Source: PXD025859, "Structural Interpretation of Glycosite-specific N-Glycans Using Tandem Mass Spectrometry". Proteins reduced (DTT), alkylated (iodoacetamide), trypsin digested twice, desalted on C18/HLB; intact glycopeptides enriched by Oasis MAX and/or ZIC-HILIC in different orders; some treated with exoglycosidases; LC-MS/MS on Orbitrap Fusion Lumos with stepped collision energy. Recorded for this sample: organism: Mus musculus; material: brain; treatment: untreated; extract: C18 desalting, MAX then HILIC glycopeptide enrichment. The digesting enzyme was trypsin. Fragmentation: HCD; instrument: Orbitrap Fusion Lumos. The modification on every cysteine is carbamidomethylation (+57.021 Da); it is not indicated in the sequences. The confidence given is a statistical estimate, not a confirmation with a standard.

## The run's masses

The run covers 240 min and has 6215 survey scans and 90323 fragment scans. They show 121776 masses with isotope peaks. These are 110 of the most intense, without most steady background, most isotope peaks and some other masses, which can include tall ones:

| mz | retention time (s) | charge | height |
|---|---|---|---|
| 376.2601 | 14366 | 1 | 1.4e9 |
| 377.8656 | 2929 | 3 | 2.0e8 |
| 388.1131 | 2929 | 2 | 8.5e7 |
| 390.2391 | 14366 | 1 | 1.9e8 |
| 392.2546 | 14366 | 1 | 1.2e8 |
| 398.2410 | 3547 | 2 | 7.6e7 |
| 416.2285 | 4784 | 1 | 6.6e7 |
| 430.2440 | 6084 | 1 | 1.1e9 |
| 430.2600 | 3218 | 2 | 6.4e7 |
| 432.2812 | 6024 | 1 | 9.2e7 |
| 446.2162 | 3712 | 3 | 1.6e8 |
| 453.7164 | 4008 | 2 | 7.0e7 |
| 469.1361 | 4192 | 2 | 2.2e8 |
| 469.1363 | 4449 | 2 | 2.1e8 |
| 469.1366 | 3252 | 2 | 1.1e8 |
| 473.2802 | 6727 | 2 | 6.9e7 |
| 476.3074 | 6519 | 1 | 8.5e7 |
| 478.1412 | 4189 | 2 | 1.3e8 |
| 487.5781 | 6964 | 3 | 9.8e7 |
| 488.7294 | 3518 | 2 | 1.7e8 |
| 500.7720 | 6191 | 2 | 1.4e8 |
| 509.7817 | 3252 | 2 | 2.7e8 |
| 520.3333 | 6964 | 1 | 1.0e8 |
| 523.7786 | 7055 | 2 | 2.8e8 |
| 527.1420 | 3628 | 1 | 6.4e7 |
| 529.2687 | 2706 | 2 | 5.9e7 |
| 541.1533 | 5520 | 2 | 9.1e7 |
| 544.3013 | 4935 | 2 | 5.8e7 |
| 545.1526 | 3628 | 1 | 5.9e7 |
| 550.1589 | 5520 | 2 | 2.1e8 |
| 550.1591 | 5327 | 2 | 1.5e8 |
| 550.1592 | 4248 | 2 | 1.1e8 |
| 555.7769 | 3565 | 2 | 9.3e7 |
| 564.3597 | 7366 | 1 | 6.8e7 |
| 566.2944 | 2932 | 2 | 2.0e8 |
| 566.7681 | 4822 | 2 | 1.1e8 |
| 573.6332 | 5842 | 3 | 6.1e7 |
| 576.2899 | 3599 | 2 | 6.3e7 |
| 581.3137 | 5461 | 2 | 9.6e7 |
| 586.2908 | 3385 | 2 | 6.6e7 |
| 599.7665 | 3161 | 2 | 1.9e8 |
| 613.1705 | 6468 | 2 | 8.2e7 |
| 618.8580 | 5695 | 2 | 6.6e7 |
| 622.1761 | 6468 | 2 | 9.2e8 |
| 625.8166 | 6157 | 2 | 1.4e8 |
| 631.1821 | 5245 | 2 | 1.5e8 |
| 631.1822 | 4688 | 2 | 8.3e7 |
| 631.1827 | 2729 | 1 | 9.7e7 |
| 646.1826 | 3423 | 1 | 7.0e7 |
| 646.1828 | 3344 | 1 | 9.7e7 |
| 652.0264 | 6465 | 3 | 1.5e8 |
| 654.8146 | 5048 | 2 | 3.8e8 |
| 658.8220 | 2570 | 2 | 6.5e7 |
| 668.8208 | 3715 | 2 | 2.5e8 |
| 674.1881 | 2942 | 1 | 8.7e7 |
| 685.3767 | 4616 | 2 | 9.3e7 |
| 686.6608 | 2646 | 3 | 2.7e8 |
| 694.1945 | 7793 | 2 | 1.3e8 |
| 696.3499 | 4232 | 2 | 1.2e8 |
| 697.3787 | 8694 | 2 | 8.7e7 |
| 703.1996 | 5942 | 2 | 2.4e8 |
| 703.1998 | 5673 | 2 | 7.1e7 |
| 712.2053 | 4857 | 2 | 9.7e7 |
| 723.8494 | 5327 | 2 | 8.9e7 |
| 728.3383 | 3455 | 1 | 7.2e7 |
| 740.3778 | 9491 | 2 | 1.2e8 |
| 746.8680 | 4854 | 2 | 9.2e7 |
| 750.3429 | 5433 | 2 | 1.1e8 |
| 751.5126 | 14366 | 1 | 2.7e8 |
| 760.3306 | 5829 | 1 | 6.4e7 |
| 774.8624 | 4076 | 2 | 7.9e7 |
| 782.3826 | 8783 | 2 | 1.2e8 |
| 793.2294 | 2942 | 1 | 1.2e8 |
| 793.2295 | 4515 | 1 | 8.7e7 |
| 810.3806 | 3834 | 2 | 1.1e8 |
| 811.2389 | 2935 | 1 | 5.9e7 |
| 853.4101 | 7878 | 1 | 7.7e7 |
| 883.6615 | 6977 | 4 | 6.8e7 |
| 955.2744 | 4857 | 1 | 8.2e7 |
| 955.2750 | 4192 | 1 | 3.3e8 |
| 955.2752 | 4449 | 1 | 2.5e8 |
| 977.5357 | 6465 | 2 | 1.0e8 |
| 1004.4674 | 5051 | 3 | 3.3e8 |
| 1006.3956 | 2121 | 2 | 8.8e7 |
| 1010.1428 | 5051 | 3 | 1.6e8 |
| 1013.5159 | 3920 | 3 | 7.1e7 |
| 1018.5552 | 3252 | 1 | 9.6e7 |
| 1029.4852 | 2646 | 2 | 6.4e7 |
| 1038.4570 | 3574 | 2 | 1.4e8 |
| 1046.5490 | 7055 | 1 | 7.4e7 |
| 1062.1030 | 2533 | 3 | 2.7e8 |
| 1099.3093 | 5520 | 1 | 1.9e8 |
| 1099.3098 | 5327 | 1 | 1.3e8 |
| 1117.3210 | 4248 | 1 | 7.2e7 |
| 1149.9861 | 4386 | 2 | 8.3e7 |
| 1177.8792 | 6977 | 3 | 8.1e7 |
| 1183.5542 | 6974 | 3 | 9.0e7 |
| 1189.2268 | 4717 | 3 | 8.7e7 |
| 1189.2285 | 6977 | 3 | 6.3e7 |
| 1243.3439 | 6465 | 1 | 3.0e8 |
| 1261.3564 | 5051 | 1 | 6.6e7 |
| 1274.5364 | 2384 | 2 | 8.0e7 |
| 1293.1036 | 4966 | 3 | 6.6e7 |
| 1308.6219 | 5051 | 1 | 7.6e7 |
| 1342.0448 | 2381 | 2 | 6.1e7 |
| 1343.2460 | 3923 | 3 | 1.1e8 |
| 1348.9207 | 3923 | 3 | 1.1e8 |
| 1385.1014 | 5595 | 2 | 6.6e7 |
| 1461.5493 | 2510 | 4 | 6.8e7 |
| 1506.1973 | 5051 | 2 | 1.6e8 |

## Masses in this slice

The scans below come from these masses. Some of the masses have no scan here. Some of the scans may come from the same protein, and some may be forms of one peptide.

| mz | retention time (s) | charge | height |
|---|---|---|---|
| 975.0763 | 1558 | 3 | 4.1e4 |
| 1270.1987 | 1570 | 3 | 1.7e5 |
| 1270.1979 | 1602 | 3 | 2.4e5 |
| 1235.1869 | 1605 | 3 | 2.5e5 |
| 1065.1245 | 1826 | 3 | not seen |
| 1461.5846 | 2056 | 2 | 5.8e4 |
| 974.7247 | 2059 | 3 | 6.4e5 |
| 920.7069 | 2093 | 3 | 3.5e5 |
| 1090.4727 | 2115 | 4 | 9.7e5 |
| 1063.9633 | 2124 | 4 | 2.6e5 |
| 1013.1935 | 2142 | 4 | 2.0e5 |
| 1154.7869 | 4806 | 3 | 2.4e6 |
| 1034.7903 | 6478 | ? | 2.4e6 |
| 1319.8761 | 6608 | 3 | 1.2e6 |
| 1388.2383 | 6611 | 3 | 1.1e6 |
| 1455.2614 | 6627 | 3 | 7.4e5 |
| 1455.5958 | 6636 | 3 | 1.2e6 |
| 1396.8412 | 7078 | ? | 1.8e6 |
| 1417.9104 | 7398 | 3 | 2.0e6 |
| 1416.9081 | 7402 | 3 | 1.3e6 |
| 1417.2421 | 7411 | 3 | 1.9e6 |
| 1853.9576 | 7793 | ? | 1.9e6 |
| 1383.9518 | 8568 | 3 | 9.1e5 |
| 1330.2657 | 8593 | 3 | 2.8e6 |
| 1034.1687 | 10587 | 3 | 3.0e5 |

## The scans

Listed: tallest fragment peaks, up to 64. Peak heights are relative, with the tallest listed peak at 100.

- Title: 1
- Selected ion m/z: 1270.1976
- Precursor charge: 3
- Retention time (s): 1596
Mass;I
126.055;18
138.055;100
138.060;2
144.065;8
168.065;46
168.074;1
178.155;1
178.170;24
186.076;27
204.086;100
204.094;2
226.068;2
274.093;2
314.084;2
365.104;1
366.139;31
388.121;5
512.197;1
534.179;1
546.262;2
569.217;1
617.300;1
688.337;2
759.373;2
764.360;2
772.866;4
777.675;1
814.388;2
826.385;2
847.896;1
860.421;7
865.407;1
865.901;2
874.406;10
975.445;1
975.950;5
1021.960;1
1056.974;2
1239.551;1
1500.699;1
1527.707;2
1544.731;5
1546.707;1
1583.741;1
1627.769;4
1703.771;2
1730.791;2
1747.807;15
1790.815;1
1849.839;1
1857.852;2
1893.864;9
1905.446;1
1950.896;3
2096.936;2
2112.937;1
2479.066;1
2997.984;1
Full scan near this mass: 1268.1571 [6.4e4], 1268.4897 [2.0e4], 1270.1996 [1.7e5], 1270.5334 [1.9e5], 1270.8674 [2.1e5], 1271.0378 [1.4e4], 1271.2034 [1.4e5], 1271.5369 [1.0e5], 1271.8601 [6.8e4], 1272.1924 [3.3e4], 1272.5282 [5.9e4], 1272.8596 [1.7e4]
Peptide: TPEKNDTAAAGQGER, glycosylated (about 2264 Da of glycan, composition uncertain)
Match probability: 90%
From: Integrin alpha-V (Itgav, P43406)
Peak identities: y5 at 546.262, y6 at 617.300, y7 at 688.337, y8 at 759.373, y9 at 860.421, y10 at 975.445, HexNAc fragment at 138.055, HexNAc fragment at 144.065, HexNAc-2H2O at 168.065, HexNAc-H2O at 186.076, HexNAc at 204.086, HexHexNAc at 366.139, HexHexNAcFuc at 512.197, Y0²⁺ at 772.866, Y1²⁺ at 874.406, Y2²⁺ at 975.950, Y3²⁺ at 1056.974, Y0 at 1544.731, Y1 at 1747.807, Y1+Fuc at 1893.864, Y2 at 1950.896, Y2+Fuc at 2096.936, Y3 at 2112.937

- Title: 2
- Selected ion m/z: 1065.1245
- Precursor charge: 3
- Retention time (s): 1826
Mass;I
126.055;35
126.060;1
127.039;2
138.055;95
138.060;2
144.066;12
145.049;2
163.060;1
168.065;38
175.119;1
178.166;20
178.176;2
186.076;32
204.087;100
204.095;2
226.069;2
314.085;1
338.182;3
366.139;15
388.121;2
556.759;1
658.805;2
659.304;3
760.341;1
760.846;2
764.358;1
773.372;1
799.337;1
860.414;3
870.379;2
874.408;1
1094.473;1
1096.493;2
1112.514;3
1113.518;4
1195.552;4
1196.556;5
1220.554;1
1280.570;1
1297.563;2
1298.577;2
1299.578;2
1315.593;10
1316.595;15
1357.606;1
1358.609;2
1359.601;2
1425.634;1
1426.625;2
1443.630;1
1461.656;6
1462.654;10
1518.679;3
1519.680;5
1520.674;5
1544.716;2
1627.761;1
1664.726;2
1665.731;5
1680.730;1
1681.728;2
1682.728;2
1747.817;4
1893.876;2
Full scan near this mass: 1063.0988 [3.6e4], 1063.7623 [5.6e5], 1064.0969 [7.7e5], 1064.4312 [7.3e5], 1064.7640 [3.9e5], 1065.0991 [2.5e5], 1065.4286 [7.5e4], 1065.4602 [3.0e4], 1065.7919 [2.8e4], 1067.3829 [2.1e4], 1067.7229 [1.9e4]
Peptide: unidentified

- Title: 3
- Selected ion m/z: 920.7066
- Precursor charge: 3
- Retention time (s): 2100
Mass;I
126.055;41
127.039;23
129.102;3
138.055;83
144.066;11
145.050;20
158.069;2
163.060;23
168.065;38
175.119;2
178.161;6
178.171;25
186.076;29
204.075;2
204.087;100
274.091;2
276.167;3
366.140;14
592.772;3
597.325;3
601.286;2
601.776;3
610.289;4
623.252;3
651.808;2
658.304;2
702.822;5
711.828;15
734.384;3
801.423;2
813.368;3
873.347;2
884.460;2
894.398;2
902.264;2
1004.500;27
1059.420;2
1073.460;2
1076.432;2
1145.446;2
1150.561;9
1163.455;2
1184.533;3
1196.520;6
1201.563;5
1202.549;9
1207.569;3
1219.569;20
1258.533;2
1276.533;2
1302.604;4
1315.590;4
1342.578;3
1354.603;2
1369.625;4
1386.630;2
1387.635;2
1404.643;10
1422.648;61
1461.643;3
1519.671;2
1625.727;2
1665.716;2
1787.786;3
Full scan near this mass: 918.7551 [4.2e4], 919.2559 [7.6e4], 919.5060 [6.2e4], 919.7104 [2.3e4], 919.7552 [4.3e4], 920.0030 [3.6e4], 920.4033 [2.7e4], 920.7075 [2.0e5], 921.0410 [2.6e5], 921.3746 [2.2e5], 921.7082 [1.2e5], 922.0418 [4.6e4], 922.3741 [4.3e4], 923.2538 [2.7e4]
Peptide: ENQN[+1540.5285]HSYSLK
Match probability: 90%
From: Integrin alpha-V (Itgav, P43406)
Peak identities: y5 at 597.325, y6 at 734.384, b5 at 623.252, b7 at 873.347, b9 at 1073.460, y1-H2O at 129.102, HexNAc fragment at 138.055, HexNAc fragment at 144.066, HexNAc-2H2O at 168.065, HexNAc-H2O at 186.076, HexNAc at 204.087, HexHexNAc at 366.140, Y0²⁺ at 610.289, Y1²⁺ at 711.828, Y2²⁺ at 813.368, Y3²⁺ at 894.398, Y0 at 1219.569, Y1 at 1422.648, Y2 at 1625.727, Y3 at 1787.786

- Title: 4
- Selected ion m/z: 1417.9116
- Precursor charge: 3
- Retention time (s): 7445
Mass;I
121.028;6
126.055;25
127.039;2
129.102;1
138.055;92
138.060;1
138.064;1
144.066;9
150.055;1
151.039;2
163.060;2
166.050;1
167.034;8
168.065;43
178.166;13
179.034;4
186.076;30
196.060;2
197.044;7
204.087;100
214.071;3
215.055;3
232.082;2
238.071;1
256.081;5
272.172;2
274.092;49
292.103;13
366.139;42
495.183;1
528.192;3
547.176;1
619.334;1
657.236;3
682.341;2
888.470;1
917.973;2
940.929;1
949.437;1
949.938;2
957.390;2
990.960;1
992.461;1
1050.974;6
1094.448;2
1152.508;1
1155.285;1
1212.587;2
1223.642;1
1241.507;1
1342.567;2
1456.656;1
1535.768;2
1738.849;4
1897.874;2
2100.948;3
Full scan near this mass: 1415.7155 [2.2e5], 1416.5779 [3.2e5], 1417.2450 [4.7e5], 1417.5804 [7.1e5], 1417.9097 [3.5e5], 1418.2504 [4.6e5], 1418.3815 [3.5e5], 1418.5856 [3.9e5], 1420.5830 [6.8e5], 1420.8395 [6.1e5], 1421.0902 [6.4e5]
Peptide: GNGTLITFHSAFQCCGK, glycosylated (about 2353 Da of glycan, composition uncertain), taking the precursor as the M+1 isotope peak
Match probability: 90%
From: Tetraspanin-2 (Tspan2, Q922J6)
Peak identities: y8 at 957.390, y9 at 1094.448, y10 at 1241.507, y11 at 1342.567, y1-H2O at 129.102, HexNAc fragment at 138.055, HexNAc fragment at 144.066, HexNAc-2H2O at 168.065, HexNAc-H2O at 186.076, HexNAc at 204.087, HexHexNAc at 366.139, Hex2HexNAc at 528.192, Y0²⁺ at 949.437, Y1²⁺ at 1050.974, Y2²⁺ at 1152.508, Y0 at 1897.874, Y1 at 2100.948, Y0²⁺ 13C at 949.938

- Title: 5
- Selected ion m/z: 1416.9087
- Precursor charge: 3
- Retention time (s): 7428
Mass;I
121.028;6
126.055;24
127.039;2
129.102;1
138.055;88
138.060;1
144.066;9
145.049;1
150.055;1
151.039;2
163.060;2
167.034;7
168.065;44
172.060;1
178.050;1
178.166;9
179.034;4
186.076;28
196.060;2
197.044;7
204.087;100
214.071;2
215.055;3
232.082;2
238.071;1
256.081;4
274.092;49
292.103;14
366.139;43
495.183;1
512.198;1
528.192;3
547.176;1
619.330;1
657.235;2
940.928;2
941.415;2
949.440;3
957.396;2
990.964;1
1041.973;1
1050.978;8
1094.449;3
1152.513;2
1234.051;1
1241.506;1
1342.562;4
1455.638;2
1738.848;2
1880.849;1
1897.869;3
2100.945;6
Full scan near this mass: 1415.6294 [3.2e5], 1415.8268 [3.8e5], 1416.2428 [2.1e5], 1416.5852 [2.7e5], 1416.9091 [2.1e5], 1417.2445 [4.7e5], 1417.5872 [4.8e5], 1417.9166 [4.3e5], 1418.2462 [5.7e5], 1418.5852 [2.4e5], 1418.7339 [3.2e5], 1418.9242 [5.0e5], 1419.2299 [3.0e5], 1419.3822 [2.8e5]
Peptide: GN[+2350.8304]GTLITFHSAFQCCGK
Match probability: 90%
From: Tetraspanin-2 (Tspan2, Q922J6)
Peak identities: y8 at 957.396, y9 at 1094.449, y10 at 1241.506, y11 at 1342.562, y12 at 1455.638, y1-H2O at 129.102, HexNAc fragment at 138.055, HexNAc fragment at 144.066, HexNAc-2H2O at 168.065, HexNAc-H2O at 186.076, HexNAc at 204.087, NeuAc-H2O at 274.092, NeuAc at 292.103, HexHexNAc at 366.139, HexHexNAcFuc at 512.198, Hex2HexNAc at 528.192, HexHexNAcNeuAc at 657.235, Y0²⁺ at 949.440, Y1²⁺ at 1050.978, Y2²⁺ at 1152.513, Y0 at 1897.869, Y1 at 2100.945

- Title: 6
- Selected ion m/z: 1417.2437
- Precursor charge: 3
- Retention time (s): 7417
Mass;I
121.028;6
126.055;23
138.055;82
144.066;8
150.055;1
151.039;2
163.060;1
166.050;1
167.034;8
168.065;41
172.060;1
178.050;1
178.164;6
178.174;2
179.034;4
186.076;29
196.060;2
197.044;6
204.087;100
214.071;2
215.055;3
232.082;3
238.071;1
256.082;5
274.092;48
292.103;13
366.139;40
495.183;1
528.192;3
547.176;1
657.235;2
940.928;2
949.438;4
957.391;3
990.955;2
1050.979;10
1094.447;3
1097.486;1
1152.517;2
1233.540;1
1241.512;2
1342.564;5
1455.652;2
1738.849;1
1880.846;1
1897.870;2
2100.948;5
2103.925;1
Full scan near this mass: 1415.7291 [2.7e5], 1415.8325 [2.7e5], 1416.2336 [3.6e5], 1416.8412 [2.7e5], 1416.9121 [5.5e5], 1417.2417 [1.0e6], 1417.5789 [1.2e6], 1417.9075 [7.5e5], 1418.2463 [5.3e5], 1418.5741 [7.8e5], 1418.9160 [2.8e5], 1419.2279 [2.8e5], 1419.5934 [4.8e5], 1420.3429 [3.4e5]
Peptide: GNGTLITFHSAFQCCGK carrying about 2352 Da of N-glycan of unsettled composition
Match probability: 90%
From: Tetraspanin-2 (Tspan2, Q922J6)
Peak identities: y8 at 957.391, y9 at 1094.447, y10 at 1241.512, y11 at 1342.564, y12 at 1455.652, HexNAc fragment at 138.055, HexNAc fragment at 144.066, HexNAc-2H2O at 168.065, HexNAc-H2O at 186.076, HexNAc at 204.087, NeuAc-H2O at 274.092, NeuAc at 292.103, HexHexNAc at 366.139, Hex2HexNAc at 528.192, HexHexNAcNeuAc at 657.235, Y0²⁺ at 949.438, Y1²⁺ at 1050.979, Y2²⁺ at 1152.517, Y3²⁺ at 1233.540, Y0 at 1897.870, Y1 at 2100.948

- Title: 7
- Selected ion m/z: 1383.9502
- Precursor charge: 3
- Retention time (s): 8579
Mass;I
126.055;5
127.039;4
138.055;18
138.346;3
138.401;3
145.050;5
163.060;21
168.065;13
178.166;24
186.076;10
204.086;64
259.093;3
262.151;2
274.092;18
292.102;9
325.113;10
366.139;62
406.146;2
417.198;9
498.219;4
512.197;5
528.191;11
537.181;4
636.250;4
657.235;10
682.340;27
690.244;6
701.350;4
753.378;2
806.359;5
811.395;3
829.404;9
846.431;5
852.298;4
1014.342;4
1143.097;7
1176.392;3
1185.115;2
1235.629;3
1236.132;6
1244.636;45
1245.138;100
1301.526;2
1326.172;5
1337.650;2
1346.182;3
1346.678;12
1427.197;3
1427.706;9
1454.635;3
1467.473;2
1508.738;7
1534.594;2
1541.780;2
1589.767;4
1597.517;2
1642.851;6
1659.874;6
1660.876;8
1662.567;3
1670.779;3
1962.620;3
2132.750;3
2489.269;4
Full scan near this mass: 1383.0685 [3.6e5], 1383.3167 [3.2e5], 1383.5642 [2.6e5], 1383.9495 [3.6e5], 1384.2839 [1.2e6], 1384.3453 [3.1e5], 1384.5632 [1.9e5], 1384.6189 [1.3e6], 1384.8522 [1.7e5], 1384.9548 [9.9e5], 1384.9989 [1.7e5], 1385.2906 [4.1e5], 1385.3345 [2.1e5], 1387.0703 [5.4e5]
Peptide: TAADATGLQPILNQFTPANVSR, glycosylated (about 1865 Da of glycan, composition uncertain)
Match probability: 90%
From: Integrin alpha-V (Itgav, P43406)
Peak identities: y2 at 262.151, b8 at 701.350, b9 at 829.404, b15 at 1541.780, b16 at 1642.851, b9-H2O at 811.395, HexNAc fragment at 138.055, HexNAc-2H2O at 168.065, HexNAc-H2O at 186.076, HexNAc at 204.086, HexHexNAc at 366.139, Hex2HexNAc at 528.191, Y0²⁺ at 1143.097, Y1²⁺ at 1244.636, Y2²⁺ at 1346.182, Y3²⁺ at 1427.197, Y1²⁺ 13C at 1245.138, Y3²⁺ 13C at 1427.706

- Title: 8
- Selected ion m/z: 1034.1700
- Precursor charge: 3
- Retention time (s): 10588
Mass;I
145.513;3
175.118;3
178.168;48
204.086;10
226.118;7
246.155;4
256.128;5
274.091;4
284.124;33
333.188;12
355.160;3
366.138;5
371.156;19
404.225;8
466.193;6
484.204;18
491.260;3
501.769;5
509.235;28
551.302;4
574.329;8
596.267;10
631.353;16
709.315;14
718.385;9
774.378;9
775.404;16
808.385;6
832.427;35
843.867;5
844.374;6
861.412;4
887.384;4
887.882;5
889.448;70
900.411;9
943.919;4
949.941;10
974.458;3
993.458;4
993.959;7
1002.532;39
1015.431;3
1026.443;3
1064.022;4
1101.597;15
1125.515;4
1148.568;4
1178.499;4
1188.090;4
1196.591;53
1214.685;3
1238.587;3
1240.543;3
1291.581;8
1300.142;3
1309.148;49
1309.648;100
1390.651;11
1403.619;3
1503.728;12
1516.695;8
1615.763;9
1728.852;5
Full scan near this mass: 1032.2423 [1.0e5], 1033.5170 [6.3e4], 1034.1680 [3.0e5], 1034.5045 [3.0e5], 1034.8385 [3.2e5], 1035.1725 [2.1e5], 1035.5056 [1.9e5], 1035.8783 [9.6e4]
Peptide: [+42.0106]-ASPGEPQPPAPDTSSFDYLVIGGGSGGLASAR
Match probability: 99%
From: Glutathione reductase, mitochondrial (Gsr, P47791)
Peak identities: y1 at 175.118, y2 at 246.155, y3 at 333.188, y4 at 404.225, y6 at 574.329, y7 at 631.353, y8 at 718.385, y9 at 775.404, y10 at 832.427, y11 at 889.448, y12 at 1002.532, y12²⁺ at 501.769, y13 at 1101.597, y13²⁺ at 551.302, y14 at 1214.685, y22²⁺ at 1064.022, y25²⁺ at 1196.591, y27²⁺ at 1309.148, b4 at 355.160, b5 at 484.204, b7 at 709.315, b10 at 974.458, y25-NH3²⁺ at 1188.090, y27-H2O²⁺ at 1300.142, b5-H2O at 466.193, internal-PQ at 226.118, internal-PGE at 284.124, internal-SPGE at 371.156, internal-PQPPA at 491.260, internal-PGEPQ at 509.235, y27²⁺ 13C at 1309.648

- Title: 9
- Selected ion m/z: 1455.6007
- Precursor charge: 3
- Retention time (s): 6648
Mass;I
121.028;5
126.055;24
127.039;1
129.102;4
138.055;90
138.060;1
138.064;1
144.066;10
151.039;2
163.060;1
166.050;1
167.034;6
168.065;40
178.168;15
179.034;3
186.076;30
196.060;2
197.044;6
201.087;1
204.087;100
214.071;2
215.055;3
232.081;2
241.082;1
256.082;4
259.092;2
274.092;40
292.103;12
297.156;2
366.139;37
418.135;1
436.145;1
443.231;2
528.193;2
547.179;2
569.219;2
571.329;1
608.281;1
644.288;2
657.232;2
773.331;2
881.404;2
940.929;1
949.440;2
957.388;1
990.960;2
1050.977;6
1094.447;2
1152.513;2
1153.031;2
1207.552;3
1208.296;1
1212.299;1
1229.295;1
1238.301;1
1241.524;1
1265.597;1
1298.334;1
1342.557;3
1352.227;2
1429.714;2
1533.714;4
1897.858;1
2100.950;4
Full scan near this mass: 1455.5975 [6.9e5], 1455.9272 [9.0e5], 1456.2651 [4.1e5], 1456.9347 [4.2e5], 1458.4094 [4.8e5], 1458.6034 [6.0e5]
Peptide: GNGTLITFHSAFQCCGK with an N-glycan of about 2467 Da, composition not settled
Match probability: 90%
From: Tetraspanin-2 (Tspan2, Q922J6)
Peak identities: y8 at 957.388, y9 at 1094.447, y10 at 1241.524, y11 at 1342.557, b5 at 443.231, y1-H2O at 129.102, HexNAc fragment at 138.055, HexNAc fragment at 144.066, HexNAc-2H2O at 168.065, HexNAc-H2O at 186.076, HexNAc at 204.087, HexHexNAc at 366.139, Hex2HexNAc at 528.193, Y0²⁺ at 949.440, Y1²⁺ at 1050.977, Y2²⁺ at 1152.513, Y0 at 1897.858, Y1 at 2100.950

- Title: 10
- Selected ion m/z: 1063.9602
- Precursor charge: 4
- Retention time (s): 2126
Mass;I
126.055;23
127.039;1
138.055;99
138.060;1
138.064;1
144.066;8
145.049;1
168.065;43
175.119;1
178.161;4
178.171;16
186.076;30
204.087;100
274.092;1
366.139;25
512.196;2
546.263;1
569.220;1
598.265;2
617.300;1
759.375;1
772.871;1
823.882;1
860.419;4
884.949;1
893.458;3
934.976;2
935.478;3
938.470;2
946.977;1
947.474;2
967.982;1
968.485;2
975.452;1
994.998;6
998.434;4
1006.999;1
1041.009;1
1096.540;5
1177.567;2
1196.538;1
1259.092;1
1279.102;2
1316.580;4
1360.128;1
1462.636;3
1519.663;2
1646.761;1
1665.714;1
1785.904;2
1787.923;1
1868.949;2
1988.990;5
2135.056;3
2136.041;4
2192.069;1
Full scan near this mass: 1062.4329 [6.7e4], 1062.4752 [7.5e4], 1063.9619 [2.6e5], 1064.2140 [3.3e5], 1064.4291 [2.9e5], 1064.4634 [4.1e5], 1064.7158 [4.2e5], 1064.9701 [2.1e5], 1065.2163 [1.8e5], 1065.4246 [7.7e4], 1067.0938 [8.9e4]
Peptide: IKTPEKNDTAAAGQGER with an N-glycan of about 2467 Da, composition not settled
Match probability: 90%
From: Integrin alpha-V (Itgav, P43406)
Peak identities: y1 at 175.119, y5 at 546.263, y6 at 617.300, y8 at 759.375, y9 at 860.419, y10 at 975.452, y15²⁺ at 772.871, HexNAc fragment at 138.055, HexNAc fragment at 144.066, HexNAc-2H2O at 168.065, HexNAc-H2O at 186.076, HexNAc at 204.087, HexHexNAc at 366.139, HexHexNAcFuc at 512.196, Y0²⁺ at 893.458, Y1²⁺ at 994.998, Y2²⁺ at 1096.540, Y3²⁺ at 1177.567, Y0 at 1785.904, Y1 at 1988.990, Y1+Fuc at 2135.056, Y2 at 2192.069, Y1+Fuc 13C at 2136.041

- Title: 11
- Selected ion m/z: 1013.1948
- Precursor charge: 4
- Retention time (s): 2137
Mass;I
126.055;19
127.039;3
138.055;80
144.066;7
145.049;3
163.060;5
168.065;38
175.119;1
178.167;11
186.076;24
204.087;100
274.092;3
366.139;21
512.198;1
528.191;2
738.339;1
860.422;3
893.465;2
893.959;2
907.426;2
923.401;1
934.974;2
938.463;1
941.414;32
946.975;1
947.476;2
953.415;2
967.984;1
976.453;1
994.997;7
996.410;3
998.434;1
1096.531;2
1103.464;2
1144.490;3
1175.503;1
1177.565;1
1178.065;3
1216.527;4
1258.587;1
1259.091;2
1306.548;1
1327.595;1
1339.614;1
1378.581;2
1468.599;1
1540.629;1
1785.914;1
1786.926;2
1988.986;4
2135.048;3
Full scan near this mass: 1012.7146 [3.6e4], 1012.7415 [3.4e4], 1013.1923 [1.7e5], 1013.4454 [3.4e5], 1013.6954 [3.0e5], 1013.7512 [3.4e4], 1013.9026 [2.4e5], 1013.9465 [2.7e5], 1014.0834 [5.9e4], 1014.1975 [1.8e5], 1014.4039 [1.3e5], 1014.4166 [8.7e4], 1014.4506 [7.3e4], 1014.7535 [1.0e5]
Peptide: unassigned

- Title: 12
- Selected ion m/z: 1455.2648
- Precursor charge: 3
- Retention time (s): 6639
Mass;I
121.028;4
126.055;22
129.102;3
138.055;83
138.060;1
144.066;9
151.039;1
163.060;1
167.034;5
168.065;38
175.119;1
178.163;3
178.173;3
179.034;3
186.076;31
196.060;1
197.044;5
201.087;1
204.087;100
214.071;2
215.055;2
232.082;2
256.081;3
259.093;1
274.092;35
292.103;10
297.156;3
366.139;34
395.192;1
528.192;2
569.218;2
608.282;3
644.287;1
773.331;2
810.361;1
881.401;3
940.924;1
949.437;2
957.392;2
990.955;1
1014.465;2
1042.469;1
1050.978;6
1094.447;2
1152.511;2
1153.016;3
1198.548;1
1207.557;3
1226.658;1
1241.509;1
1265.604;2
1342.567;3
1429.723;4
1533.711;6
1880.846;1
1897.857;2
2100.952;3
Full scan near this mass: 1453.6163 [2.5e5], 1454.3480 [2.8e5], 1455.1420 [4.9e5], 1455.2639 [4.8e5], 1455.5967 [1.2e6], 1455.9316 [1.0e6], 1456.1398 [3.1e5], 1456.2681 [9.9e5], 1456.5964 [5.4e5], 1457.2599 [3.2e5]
Peptide: GNGTLITFHSAFQCCGK with an N-glycan of about 2466 Da, composition not settled
Match probability: 90%
From: Tetraspanin-2 (Tspan2, Q922J6)
Peak identities: y8 at 957.392, y9 at 1094.447, y10 at 1241.509, y11 at 1342.567, y1-H2O at 129.102, HexNAc fragment at 138.055, HexNAc fragment at 144.066, HexNAc-2H2O at 168.065, HexNAc-H2O at 186.076, HexNAc at 204.087, NeuAc-H2O at 274.092, NeuAc at 292.103, HexHexNAc at 366.139, Hex2HexNAc at 528.192, Y0²⁺ at 949.437, Y1²⁺ at 1050.978, Y2²⁺ at 1152.511, Y0 at 1897.857, Y1 at 2100.952, Y2²⁺ 13C at 1153.016

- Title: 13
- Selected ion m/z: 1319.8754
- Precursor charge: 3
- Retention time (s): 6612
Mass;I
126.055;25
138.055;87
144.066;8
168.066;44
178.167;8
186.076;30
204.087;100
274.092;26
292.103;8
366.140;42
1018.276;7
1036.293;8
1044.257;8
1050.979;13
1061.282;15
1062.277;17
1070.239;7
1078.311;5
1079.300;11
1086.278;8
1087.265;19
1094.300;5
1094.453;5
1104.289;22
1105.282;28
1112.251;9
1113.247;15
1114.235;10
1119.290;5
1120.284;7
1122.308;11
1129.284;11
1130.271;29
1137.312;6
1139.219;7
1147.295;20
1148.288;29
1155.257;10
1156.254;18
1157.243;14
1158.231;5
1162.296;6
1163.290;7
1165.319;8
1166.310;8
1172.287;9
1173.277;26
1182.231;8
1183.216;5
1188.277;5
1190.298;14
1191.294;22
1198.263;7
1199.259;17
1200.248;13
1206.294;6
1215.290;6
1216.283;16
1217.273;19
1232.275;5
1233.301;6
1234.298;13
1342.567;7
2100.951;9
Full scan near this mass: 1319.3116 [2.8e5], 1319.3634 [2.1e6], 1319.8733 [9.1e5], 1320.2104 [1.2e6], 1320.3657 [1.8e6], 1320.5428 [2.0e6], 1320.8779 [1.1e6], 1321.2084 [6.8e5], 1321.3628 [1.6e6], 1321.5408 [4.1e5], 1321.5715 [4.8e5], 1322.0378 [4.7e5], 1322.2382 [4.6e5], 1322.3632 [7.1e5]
Peptide: not identified

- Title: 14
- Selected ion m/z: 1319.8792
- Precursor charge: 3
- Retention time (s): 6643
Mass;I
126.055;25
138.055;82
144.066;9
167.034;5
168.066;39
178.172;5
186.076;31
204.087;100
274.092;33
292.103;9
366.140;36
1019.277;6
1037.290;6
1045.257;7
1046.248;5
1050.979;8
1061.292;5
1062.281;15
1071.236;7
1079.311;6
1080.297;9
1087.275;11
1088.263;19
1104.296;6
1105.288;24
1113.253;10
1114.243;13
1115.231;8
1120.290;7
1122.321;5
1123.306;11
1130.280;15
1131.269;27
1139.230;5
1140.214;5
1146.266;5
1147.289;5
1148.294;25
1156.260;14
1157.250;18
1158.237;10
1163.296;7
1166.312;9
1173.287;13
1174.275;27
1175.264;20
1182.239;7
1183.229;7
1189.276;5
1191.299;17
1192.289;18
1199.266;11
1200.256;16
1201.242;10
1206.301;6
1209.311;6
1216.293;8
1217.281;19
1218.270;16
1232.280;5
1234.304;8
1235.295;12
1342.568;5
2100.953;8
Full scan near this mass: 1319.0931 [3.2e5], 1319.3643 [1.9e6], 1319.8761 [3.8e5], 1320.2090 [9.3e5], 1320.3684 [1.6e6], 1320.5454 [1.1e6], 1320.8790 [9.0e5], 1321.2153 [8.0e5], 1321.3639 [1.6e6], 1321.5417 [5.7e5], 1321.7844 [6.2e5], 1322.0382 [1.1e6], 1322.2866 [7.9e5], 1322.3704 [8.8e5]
Peptide: not identified

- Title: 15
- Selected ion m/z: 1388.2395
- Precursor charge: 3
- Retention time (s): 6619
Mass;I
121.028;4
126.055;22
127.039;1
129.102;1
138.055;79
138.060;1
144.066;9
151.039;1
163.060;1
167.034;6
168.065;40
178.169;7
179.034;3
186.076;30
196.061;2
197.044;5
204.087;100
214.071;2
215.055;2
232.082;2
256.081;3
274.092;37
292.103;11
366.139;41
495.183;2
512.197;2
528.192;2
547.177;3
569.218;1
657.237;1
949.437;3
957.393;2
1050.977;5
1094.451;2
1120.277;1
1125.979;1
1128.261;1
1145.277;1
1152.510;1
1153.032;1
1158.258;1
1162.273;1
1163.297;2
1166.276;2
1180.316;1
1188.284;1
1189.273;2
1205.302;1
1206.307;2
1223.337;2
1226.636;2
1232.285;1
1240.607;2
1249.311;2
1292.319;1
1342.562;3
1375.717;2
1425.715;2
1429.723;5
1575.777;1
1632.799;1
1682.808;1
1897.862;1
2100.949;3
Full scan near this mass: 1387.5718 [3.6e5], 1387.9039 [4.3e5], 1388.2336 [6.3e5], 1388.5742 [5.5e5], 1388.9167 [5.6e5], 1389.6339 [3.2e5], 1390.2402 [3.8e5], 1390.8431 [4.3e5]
Peptide: no confident match

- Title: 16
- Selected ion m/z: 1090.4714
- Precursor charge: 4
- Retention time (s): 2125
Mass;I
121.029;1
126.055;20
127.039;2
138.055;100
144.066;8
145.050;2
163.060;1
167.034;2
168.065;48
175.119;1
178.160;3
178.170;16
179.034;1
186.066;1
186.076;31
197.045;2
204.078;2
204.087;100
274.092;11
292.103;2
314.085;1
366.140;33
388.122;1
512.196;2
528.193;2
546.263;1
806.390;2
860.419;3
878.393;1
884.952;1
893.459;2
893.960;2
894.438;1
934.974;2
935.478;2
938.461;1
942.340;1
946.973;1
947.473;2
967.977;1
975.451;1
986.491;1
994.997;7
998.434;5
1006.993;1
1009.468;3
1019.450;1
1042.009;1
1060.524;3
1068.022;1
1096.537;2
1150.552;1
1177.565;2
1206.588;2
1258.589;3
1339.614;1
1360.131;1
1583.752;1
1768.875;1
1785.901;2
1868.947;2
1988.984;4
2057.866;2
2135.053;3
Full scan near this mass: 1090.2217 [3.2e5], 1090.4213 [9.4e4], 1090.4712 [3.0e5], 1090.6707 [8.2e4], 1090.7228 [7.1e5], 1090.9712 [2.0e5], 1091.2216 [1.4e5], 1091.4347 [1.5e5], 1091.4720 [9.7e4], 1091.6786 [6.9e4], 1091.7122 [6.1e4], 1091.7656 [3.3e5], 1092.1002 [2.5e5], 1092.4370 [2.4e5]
Peptide: IKTPEKNDTAAAGQGER plus an N-glycan near 2571 Da; its composition is open, taking the precursor as the M+2 isotope peak
Match probability: 90%
From: Integrin alpha-V (Itgav, P43406)
Peak identities: y1 at 175.119, y5 at 546.263, y9 at 860.419, y10 at 975.451, b16²⁺ at 806.390, HexNAc fragment at 138.055, HexNAc fragment at 144.066, HexNAc-2H2O at 168.065, HexNAc-H2O at 186.076, HexNAc at 204.087, NeuAc-H2O at 274.092, NeuAc at 292.103, HexHexNAc at 366.140, HexHexNAcFuc at 512.196, Hex2HexNAc at 528.193, Y0²⁺ at 893.459, Y1²⁺ at 994.997, Y1+Fuc²⁺ at 1068.022, Y2²⁺ at 1096.537, Y3²⁺ at 1177.565, Y4²⁺ at 1258.589, Y5²⁺ at 1339.614, Y0 at 1785.901, Y1 at 1988.984, Y1+Fuc at 2135.053, Y0²⁺ 13C at 893.960

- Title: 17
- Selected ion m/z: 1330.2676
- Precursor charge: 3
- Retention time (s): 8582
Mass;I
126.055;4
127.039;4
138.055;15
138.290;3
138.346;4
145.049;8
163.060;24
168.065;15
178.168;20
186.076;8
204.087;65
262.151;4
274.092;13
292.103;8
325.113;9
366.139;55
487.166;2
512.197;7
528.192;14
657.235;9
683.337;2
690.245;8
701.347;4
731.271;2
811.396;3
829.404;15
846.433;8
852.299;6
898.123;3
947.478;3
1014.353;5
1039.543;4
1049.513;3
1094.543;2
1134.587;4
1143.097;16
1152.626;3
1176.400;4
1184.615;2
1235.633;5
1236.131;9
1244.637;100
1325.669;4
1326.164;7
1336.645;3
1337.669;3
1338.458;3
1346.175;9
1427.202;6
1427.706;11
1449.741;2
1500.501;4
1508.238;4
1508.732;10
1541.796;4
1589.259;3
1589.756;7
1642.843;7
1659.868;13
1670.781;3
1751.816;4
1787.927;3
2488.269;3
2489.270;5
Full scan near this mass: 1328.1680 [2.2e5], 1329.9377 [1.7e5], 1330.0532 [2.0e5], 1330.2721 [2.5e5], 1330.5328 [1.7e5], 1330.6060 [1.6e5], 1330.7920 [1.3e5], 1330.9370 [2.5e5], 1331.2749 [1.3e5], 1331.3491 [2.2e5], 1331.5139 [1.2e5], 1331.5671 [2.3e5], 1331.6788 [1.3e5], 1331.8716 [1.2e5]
Peptide: TAADATGLQPILNQFTPANVSR, glycosylated (about 1703 Da of glycan, composition uncertain), taking the precursor as the M+1 isotope peak
Match probability: 90%
From: Integrin alpha-V (Itgav, P43406)
Peak identities: y2 at 262.151, b8 at 701.347, b9 at 829.404, b11 at 1039.543, b12 at 1152.626, b15 at 1541.796, b16 at 1642.843, b8-H2O at 683.337, b9-H2O at 811.396, HexNAc fragment at 138.055, HexNAc-2H2O at 168.065, HexNAc-H2O at 186.076, HexNAc at 204.087, HexHexNAc at 366.139, Hex2HexNAc at 528.192, Y0²⁺ at 1143.097, Y1²⁺ at 1244.637, Y2²⁺ at 1346.175, Y3²⁺ at 1427.202, Y4²⁺ at 1508.238, Y5²⁺ at 1589.259, Y1 at 2488.269, Y3²⁺ 13C at 1427.706, Y4²⁺ 13C at 1508.732, Y5²⁺ 13C at 1589.756, Y1 13C at 2489.270

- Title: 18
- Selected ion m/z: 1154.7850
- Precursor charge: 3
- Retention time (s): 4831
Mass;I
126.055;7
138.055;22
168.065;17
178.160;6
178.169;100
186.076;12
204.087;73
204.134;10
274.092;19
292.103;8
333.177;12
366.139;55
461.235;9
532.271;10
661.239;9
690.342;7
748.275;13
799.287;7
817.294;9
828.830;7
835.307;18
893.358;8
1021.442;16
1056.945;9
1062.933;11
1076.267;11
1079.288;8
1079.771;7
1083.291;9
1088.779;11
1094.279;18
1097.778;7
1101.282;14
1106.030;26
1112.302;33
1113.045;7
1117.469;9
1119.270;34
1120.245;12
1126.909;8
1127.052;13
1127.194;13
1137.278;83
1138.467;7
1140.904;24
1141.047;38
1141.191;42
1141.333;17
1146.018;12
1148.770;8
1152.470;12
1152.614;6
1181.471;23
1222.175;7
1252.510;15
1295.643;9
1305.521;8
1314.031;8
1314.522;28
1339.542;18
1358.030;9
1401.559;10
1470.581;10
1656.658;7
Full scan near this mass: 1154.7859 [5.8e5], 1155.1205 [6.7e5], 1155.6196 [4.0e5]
Peptide: EGGGDSSASSPTEEEQEQGEMSACSDEGTAQEGK at M+1
Match probability: 65%
Could also be: EGGGDSSASSPTEEEQEQ[+0.9840]GEMSACSDEGTAQEGK (10%); EGGGDSSASSPTEEEQ[+0.9840]EQGEMSACSDEGTAQEGK (10%)
From: MARCKS-related protein (Marcksl1, P28667)
Peak identities under the best match: y2 at 204.134, y3 at 333.177, y4 at 461.235, y5 at 532.271, y7 at 690.342, y10 at 1021.442, y11 at 1181.471, y12 at 1252.510, y13 at 1339.542, y14 at 1470.581, y16 at 1656.658, y16²⁺ at 828.830, y24²⁺ at 1314.031, b8 at 661.239, b9 at 748.275, b10 at 835.307, b10-H2O at 817.294, precursor-NH3³⁺ at 1148.770, y24²⁺ 13C at 1314.522

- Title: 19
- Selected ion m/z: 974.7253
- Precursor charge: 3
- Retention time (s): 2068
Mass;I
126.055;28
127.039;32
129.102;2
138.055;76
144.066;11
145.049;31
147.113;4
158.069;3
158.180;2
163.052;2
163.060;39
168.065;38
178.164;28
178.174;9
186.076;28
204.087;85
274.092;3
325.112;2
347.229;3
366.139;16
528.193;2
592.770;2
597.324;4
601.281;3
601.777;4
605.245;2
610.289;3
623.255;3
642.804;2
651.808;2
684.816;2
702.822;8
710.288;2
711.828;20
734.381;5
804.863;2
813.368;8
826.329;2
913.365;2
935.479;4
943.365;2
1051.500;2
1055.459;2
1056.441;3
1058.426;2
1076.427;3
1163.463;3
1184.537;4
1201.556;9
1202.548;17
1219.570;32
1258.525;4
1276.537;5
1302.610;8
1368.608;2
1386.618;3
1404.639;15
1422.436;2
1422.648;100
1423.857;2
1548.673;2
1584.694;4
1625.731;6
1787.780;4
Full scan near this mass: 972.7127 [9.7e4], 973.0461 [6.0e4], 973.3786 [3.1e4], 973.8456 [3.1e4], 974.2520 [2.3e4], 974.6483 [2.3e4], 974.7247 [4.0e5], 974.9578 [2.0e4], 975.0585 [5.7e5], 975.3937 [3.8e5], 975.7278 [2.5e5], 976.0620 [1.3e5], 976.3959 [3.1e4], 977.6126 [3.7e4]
Peptide: ENQN[+1702.5813]HSYSLK
Match probability: 90%
From: Integrin alpha-V (Itgav, P43406)
Peak identities: y1 at 147.113, y3 at 347.229, y5 at 597.324, y6 at 734.381, b5 at 623.255, b6 at 710.288, y1-H2O at 129.102, b5-H2O at 605.245, b9-H2O at 1055.459, b9-NH3 at 1056.441, HexNAc fragment at 138.055, HexNAc fragment at 144.066, HexNAc-2H2O at 168.065, HexNAc-H2O at 186.076, HexNAc at 204.087, HexHexNAc at 366.139, Hex2HexNAc at 528.193, Y0²⁺ at 610.289, Y1²⁺ at 711.828, Y2²⁺ at 813.368, Y0 at 1219.570, Y1 at 1422.648, Y2 at 1625.731, Y3 at 1787.780

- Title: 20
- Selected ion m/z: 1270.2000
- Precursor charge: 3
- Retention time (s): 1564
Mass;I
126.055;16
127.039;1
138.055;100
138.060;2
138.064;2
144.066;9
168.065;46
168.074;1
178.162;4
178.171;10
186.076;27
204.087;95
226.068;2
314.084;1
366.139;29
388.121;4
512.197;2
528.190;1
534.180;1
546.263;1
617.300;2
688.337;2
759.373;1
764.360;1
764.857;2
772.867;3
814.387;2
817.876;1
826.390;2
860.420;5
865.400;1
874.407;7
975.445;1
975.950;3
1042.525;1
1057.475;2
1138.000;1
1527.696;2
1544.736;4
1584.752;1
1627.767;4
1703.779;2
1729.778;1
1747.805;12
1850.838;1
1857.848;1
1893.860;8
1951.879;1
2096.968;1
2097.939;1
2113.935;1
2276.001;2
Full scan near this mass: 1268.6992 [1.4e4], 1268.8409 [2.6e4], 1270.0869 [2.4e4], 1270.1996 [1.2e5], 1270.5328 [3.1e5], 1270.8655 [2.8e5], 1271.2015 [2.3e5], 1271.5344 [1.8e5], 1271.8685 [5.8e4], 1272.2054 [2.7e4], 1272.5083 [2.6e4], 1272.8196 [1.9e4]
Peptide: TPEKNDTAAAGQGER plus an N-glycan near 2264 Da; its composition is open
Match probability: 90%
From: Integrin alpha-V (Itgav, P43406)
Peak identities: y5 at 546.263, y6 at 617.300, y7 at 688.337, y8 at 759.373, y9 at 860.420, y10 at 975.445, HexNAc fragment at 138.055, HexNAc fragment at 144.066, HexNAc-2H2O at 168.065, HexNAc-H2O at 186.076, HexNAc at 204.087, HexHexNAc at 366.139, HexHexNAcFuc at 512.197, Hex2HexNAc at 528.190, Y0²⁺ at 772.867, Y1²⁺ at 874.407, Y2²⁺ at 975.950, Y4²⁺ at 1138.000, Y0 at 1544.736, Y1 at 1747.805, Y1+Fuc at 1893.860

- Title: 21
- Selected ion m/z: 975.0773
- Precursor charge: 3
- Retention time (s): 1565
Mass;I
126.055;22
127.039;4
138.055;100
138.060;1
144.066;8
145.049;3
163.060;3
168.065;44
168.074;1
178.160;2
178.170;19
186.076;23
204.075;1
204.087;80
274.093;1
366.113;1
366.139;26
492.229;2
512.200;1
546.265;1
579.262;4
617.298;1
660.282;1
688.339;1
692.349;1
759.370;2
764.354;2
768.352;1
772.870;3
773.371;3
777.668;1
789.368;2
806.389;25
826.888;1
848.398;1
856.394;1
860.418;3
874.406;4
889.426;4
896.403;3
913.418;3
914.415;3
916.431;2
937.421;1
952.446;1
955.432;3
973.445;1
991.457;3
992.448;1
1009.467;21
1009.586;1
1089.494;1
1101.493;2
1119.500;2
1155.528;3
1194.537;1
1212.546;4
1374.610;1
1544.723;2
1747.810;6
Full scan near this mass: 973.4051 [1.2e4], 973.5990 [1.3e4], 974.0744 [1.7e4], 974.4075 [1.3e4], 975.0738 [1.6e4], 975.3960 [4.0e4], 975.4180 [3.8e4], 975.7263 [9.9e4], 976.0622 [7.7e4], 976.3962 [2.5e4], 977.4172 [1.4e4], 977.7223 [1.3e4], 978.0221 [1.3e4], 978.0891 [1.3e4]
Peptide: TPEKNDTAAAGQGER with an N-glycan of about 1378 Da, composition not settled
Match probability: 90%
From: Integrin alpha-V (Itgav, P43406)
Peak identities: y5 at 546.265, y6 at 617.298, y7 at 688.339, y8 at 759.370, y9 at 860.418, y11 at 1089.494, b7-H2O at 768.352, HexNAc fragment at 138.055, HexNAc fragment at 144.066, HexNAc-2H2O at 168.065, HexNAc-H2O at 186.076, HexNAc at 204.087, HexHexNAc at 366.139, Y0²⁺ at 772.870, Y1²⁺ at 874.406, Y0 at 1544.723, Y1 at 1747.810, Y0²⁺ 13C at 773.371

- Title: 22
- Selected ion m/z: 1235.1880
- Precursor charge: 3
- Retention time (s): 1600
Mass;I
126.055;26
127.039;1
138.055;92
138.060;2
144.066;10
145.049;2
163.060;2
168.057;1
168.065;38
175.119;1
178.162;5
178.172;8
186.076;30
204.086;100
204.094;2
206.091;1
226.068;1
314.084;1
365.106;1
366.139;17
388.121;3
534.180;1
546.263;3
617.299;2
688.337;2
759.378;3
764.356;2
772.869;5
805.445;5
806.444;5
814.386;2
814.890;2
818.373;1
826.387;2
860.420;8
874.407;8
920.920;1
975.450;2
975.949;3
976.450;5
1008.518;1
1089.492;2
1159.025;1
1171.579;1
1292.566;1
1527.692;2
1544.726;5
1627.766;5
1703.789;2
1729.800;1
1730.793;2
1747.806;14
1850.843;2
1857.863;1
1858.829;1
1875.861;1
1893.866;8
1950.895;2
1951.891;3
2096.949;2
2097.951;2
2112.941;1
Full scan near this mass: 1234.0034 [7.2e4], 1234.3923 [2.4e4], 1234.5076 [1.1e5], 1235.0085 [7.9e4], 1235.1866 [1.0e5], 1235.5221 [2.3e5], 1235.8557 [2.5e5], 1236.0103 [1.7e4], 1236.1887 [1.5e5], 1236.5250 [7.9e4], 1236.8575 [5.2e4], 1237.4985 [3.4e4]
Peptide: TPEKNDTAAAGQGER carrying about 2159 Da of N-glycan of unsettled composition
Match probability: 90%
From: Integrin alpha-V (Itgav, P43406)
Peak identities: y1 at 175.119, y5 at 546.263, y6 at 617.299, y7 at 688.337, y8 at 759.378, y9 at 860.420, y10 at 975.450, y11 at 1089.492, HexNAc fragment at 138.055, HexNAc fragment at 144.066, HexNAc-2H2O at 168.065, HexNAc-H2O at 186.076, HexNAc at 204.086, HexHexNAc at 366.139, Y0²⁺ at 772.869, Y1²⁺ at 874.407, Y2²⁺ at 975.949, Y0 at 1544.726, Y1 at 1747.806, Y1+Fuc at 1893.866, Y2 at 1950.895, Y2+Fuc at 2096.949, Y3 at 2112.941, Y2²⁺ 13C at 976.450, Y2 13C at 1951.891, Y2+Fuc 13C at 2097.951

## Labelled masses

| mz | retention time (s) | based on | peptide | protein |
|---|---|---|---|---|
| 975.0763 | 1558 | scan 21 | TPEKNDTAAAGQGER plus an N-glycan near 1378 Da; its composition is open | Itgav |
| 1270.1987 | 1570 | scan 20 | TPEKNDTAAAGQGER carrying about 2264 Da of N-glycan of unsettled composition | Itgav |
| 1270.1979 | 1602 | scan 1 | TPEKNDTAAAGQGER carrying about 2264 Da of N-glycan of unsettled composition | Itgav |
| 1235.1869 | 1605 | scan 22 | TPEKNDTAAAGQGER, glycosylated (about 2159 Da of glycan, composition uncertain) | Itgav |
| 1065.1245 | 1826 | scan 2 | unassigned | - |
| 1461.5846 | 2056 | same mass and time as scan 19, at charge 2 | ENQN[+1702.5813]HSYSLK | Itgav |
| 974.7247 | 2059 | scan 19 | ENQN[+1702.5813]HSYSLK | Itgav |
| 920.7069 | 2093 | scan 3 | ENQN[+1540.5285]HSYSLK | Itgav |
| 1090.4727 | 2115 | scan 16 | IKTPEKNDTAAAGQGER carrying about 2571 Da of N-glycan of unsettled composition, taking the precursor as the M+2 isotope peak | Itgav |
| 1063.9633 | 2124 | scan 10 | IKTPEKNDTAAAGQGER, glycosylated (about 2467 Da of glycan, composition uncertain) | Itgav |
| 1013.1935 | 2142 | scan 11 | unassigned | - |
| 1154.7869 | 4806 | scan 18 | EGGGDSSASSPTEEEQEQGEMSACSDEGTAQEGK at M+1 (modification uncertain) | Marcksl1 |
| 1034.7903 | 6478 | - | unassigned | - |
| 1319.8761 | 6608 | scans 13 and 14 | unassigned | - |
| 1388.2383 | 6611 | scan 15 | unassigned | - |
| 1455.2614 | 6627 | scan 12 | GNGTLITFHSAFQCCGK carrying about 2466 Da of N-glycan of unsettled composition | Tspan2 |
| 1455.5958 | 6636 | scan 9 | GNGTLITFHSAFQCCGK, glycosylated (about 2467 Da of glycan, composition uncertain) | Tspan2 |
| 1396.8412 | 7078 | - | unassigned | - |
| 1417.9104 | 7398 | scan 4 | GNGTLITFHSAFQCCGK plus an N-glycan near 2353 Da; its composition is open, taking the precursor as the M+1 isotope peak | Tspan2 |
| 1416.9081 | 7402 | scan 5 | GN[+2350.8304]GTLITFHSAFQCCGK | Tspan2 |
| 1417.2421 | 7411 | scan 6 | GNGTLITFHSAFQCCGK, glycosylated (about 2352 Da of glycan, composition uncertain) | Tspan2 |
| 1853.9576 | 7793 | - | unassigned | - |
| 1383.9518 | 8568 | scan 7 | TAADATGLQPILNQFTPANVSR carrying about 1865 Da of N-glycan of unsettled composition | Itgav |
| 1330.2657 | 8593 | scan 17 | TAADATGLQPILNQFTPANVSR carrying about 1703 Da of N-glycan of unsettled composition, taking the precursor as the M+1 isotope peak | Itgav |
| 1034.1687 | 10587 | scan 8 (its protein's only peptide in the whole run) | [+42.0106]-ASPGEPQPPAPDTSSFDYLVIGGGSGGLASAR | Gsr (rests on one peptide) |

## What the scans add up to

- Scans 1, 3, 7, 10, 16, 17, 19, 20, 21 and 22: 4 peptides of Integrin alpha-V (Itgav, P43406). These scans cover residues 597-618, 863-879 and 938-947 of its 1044 residues.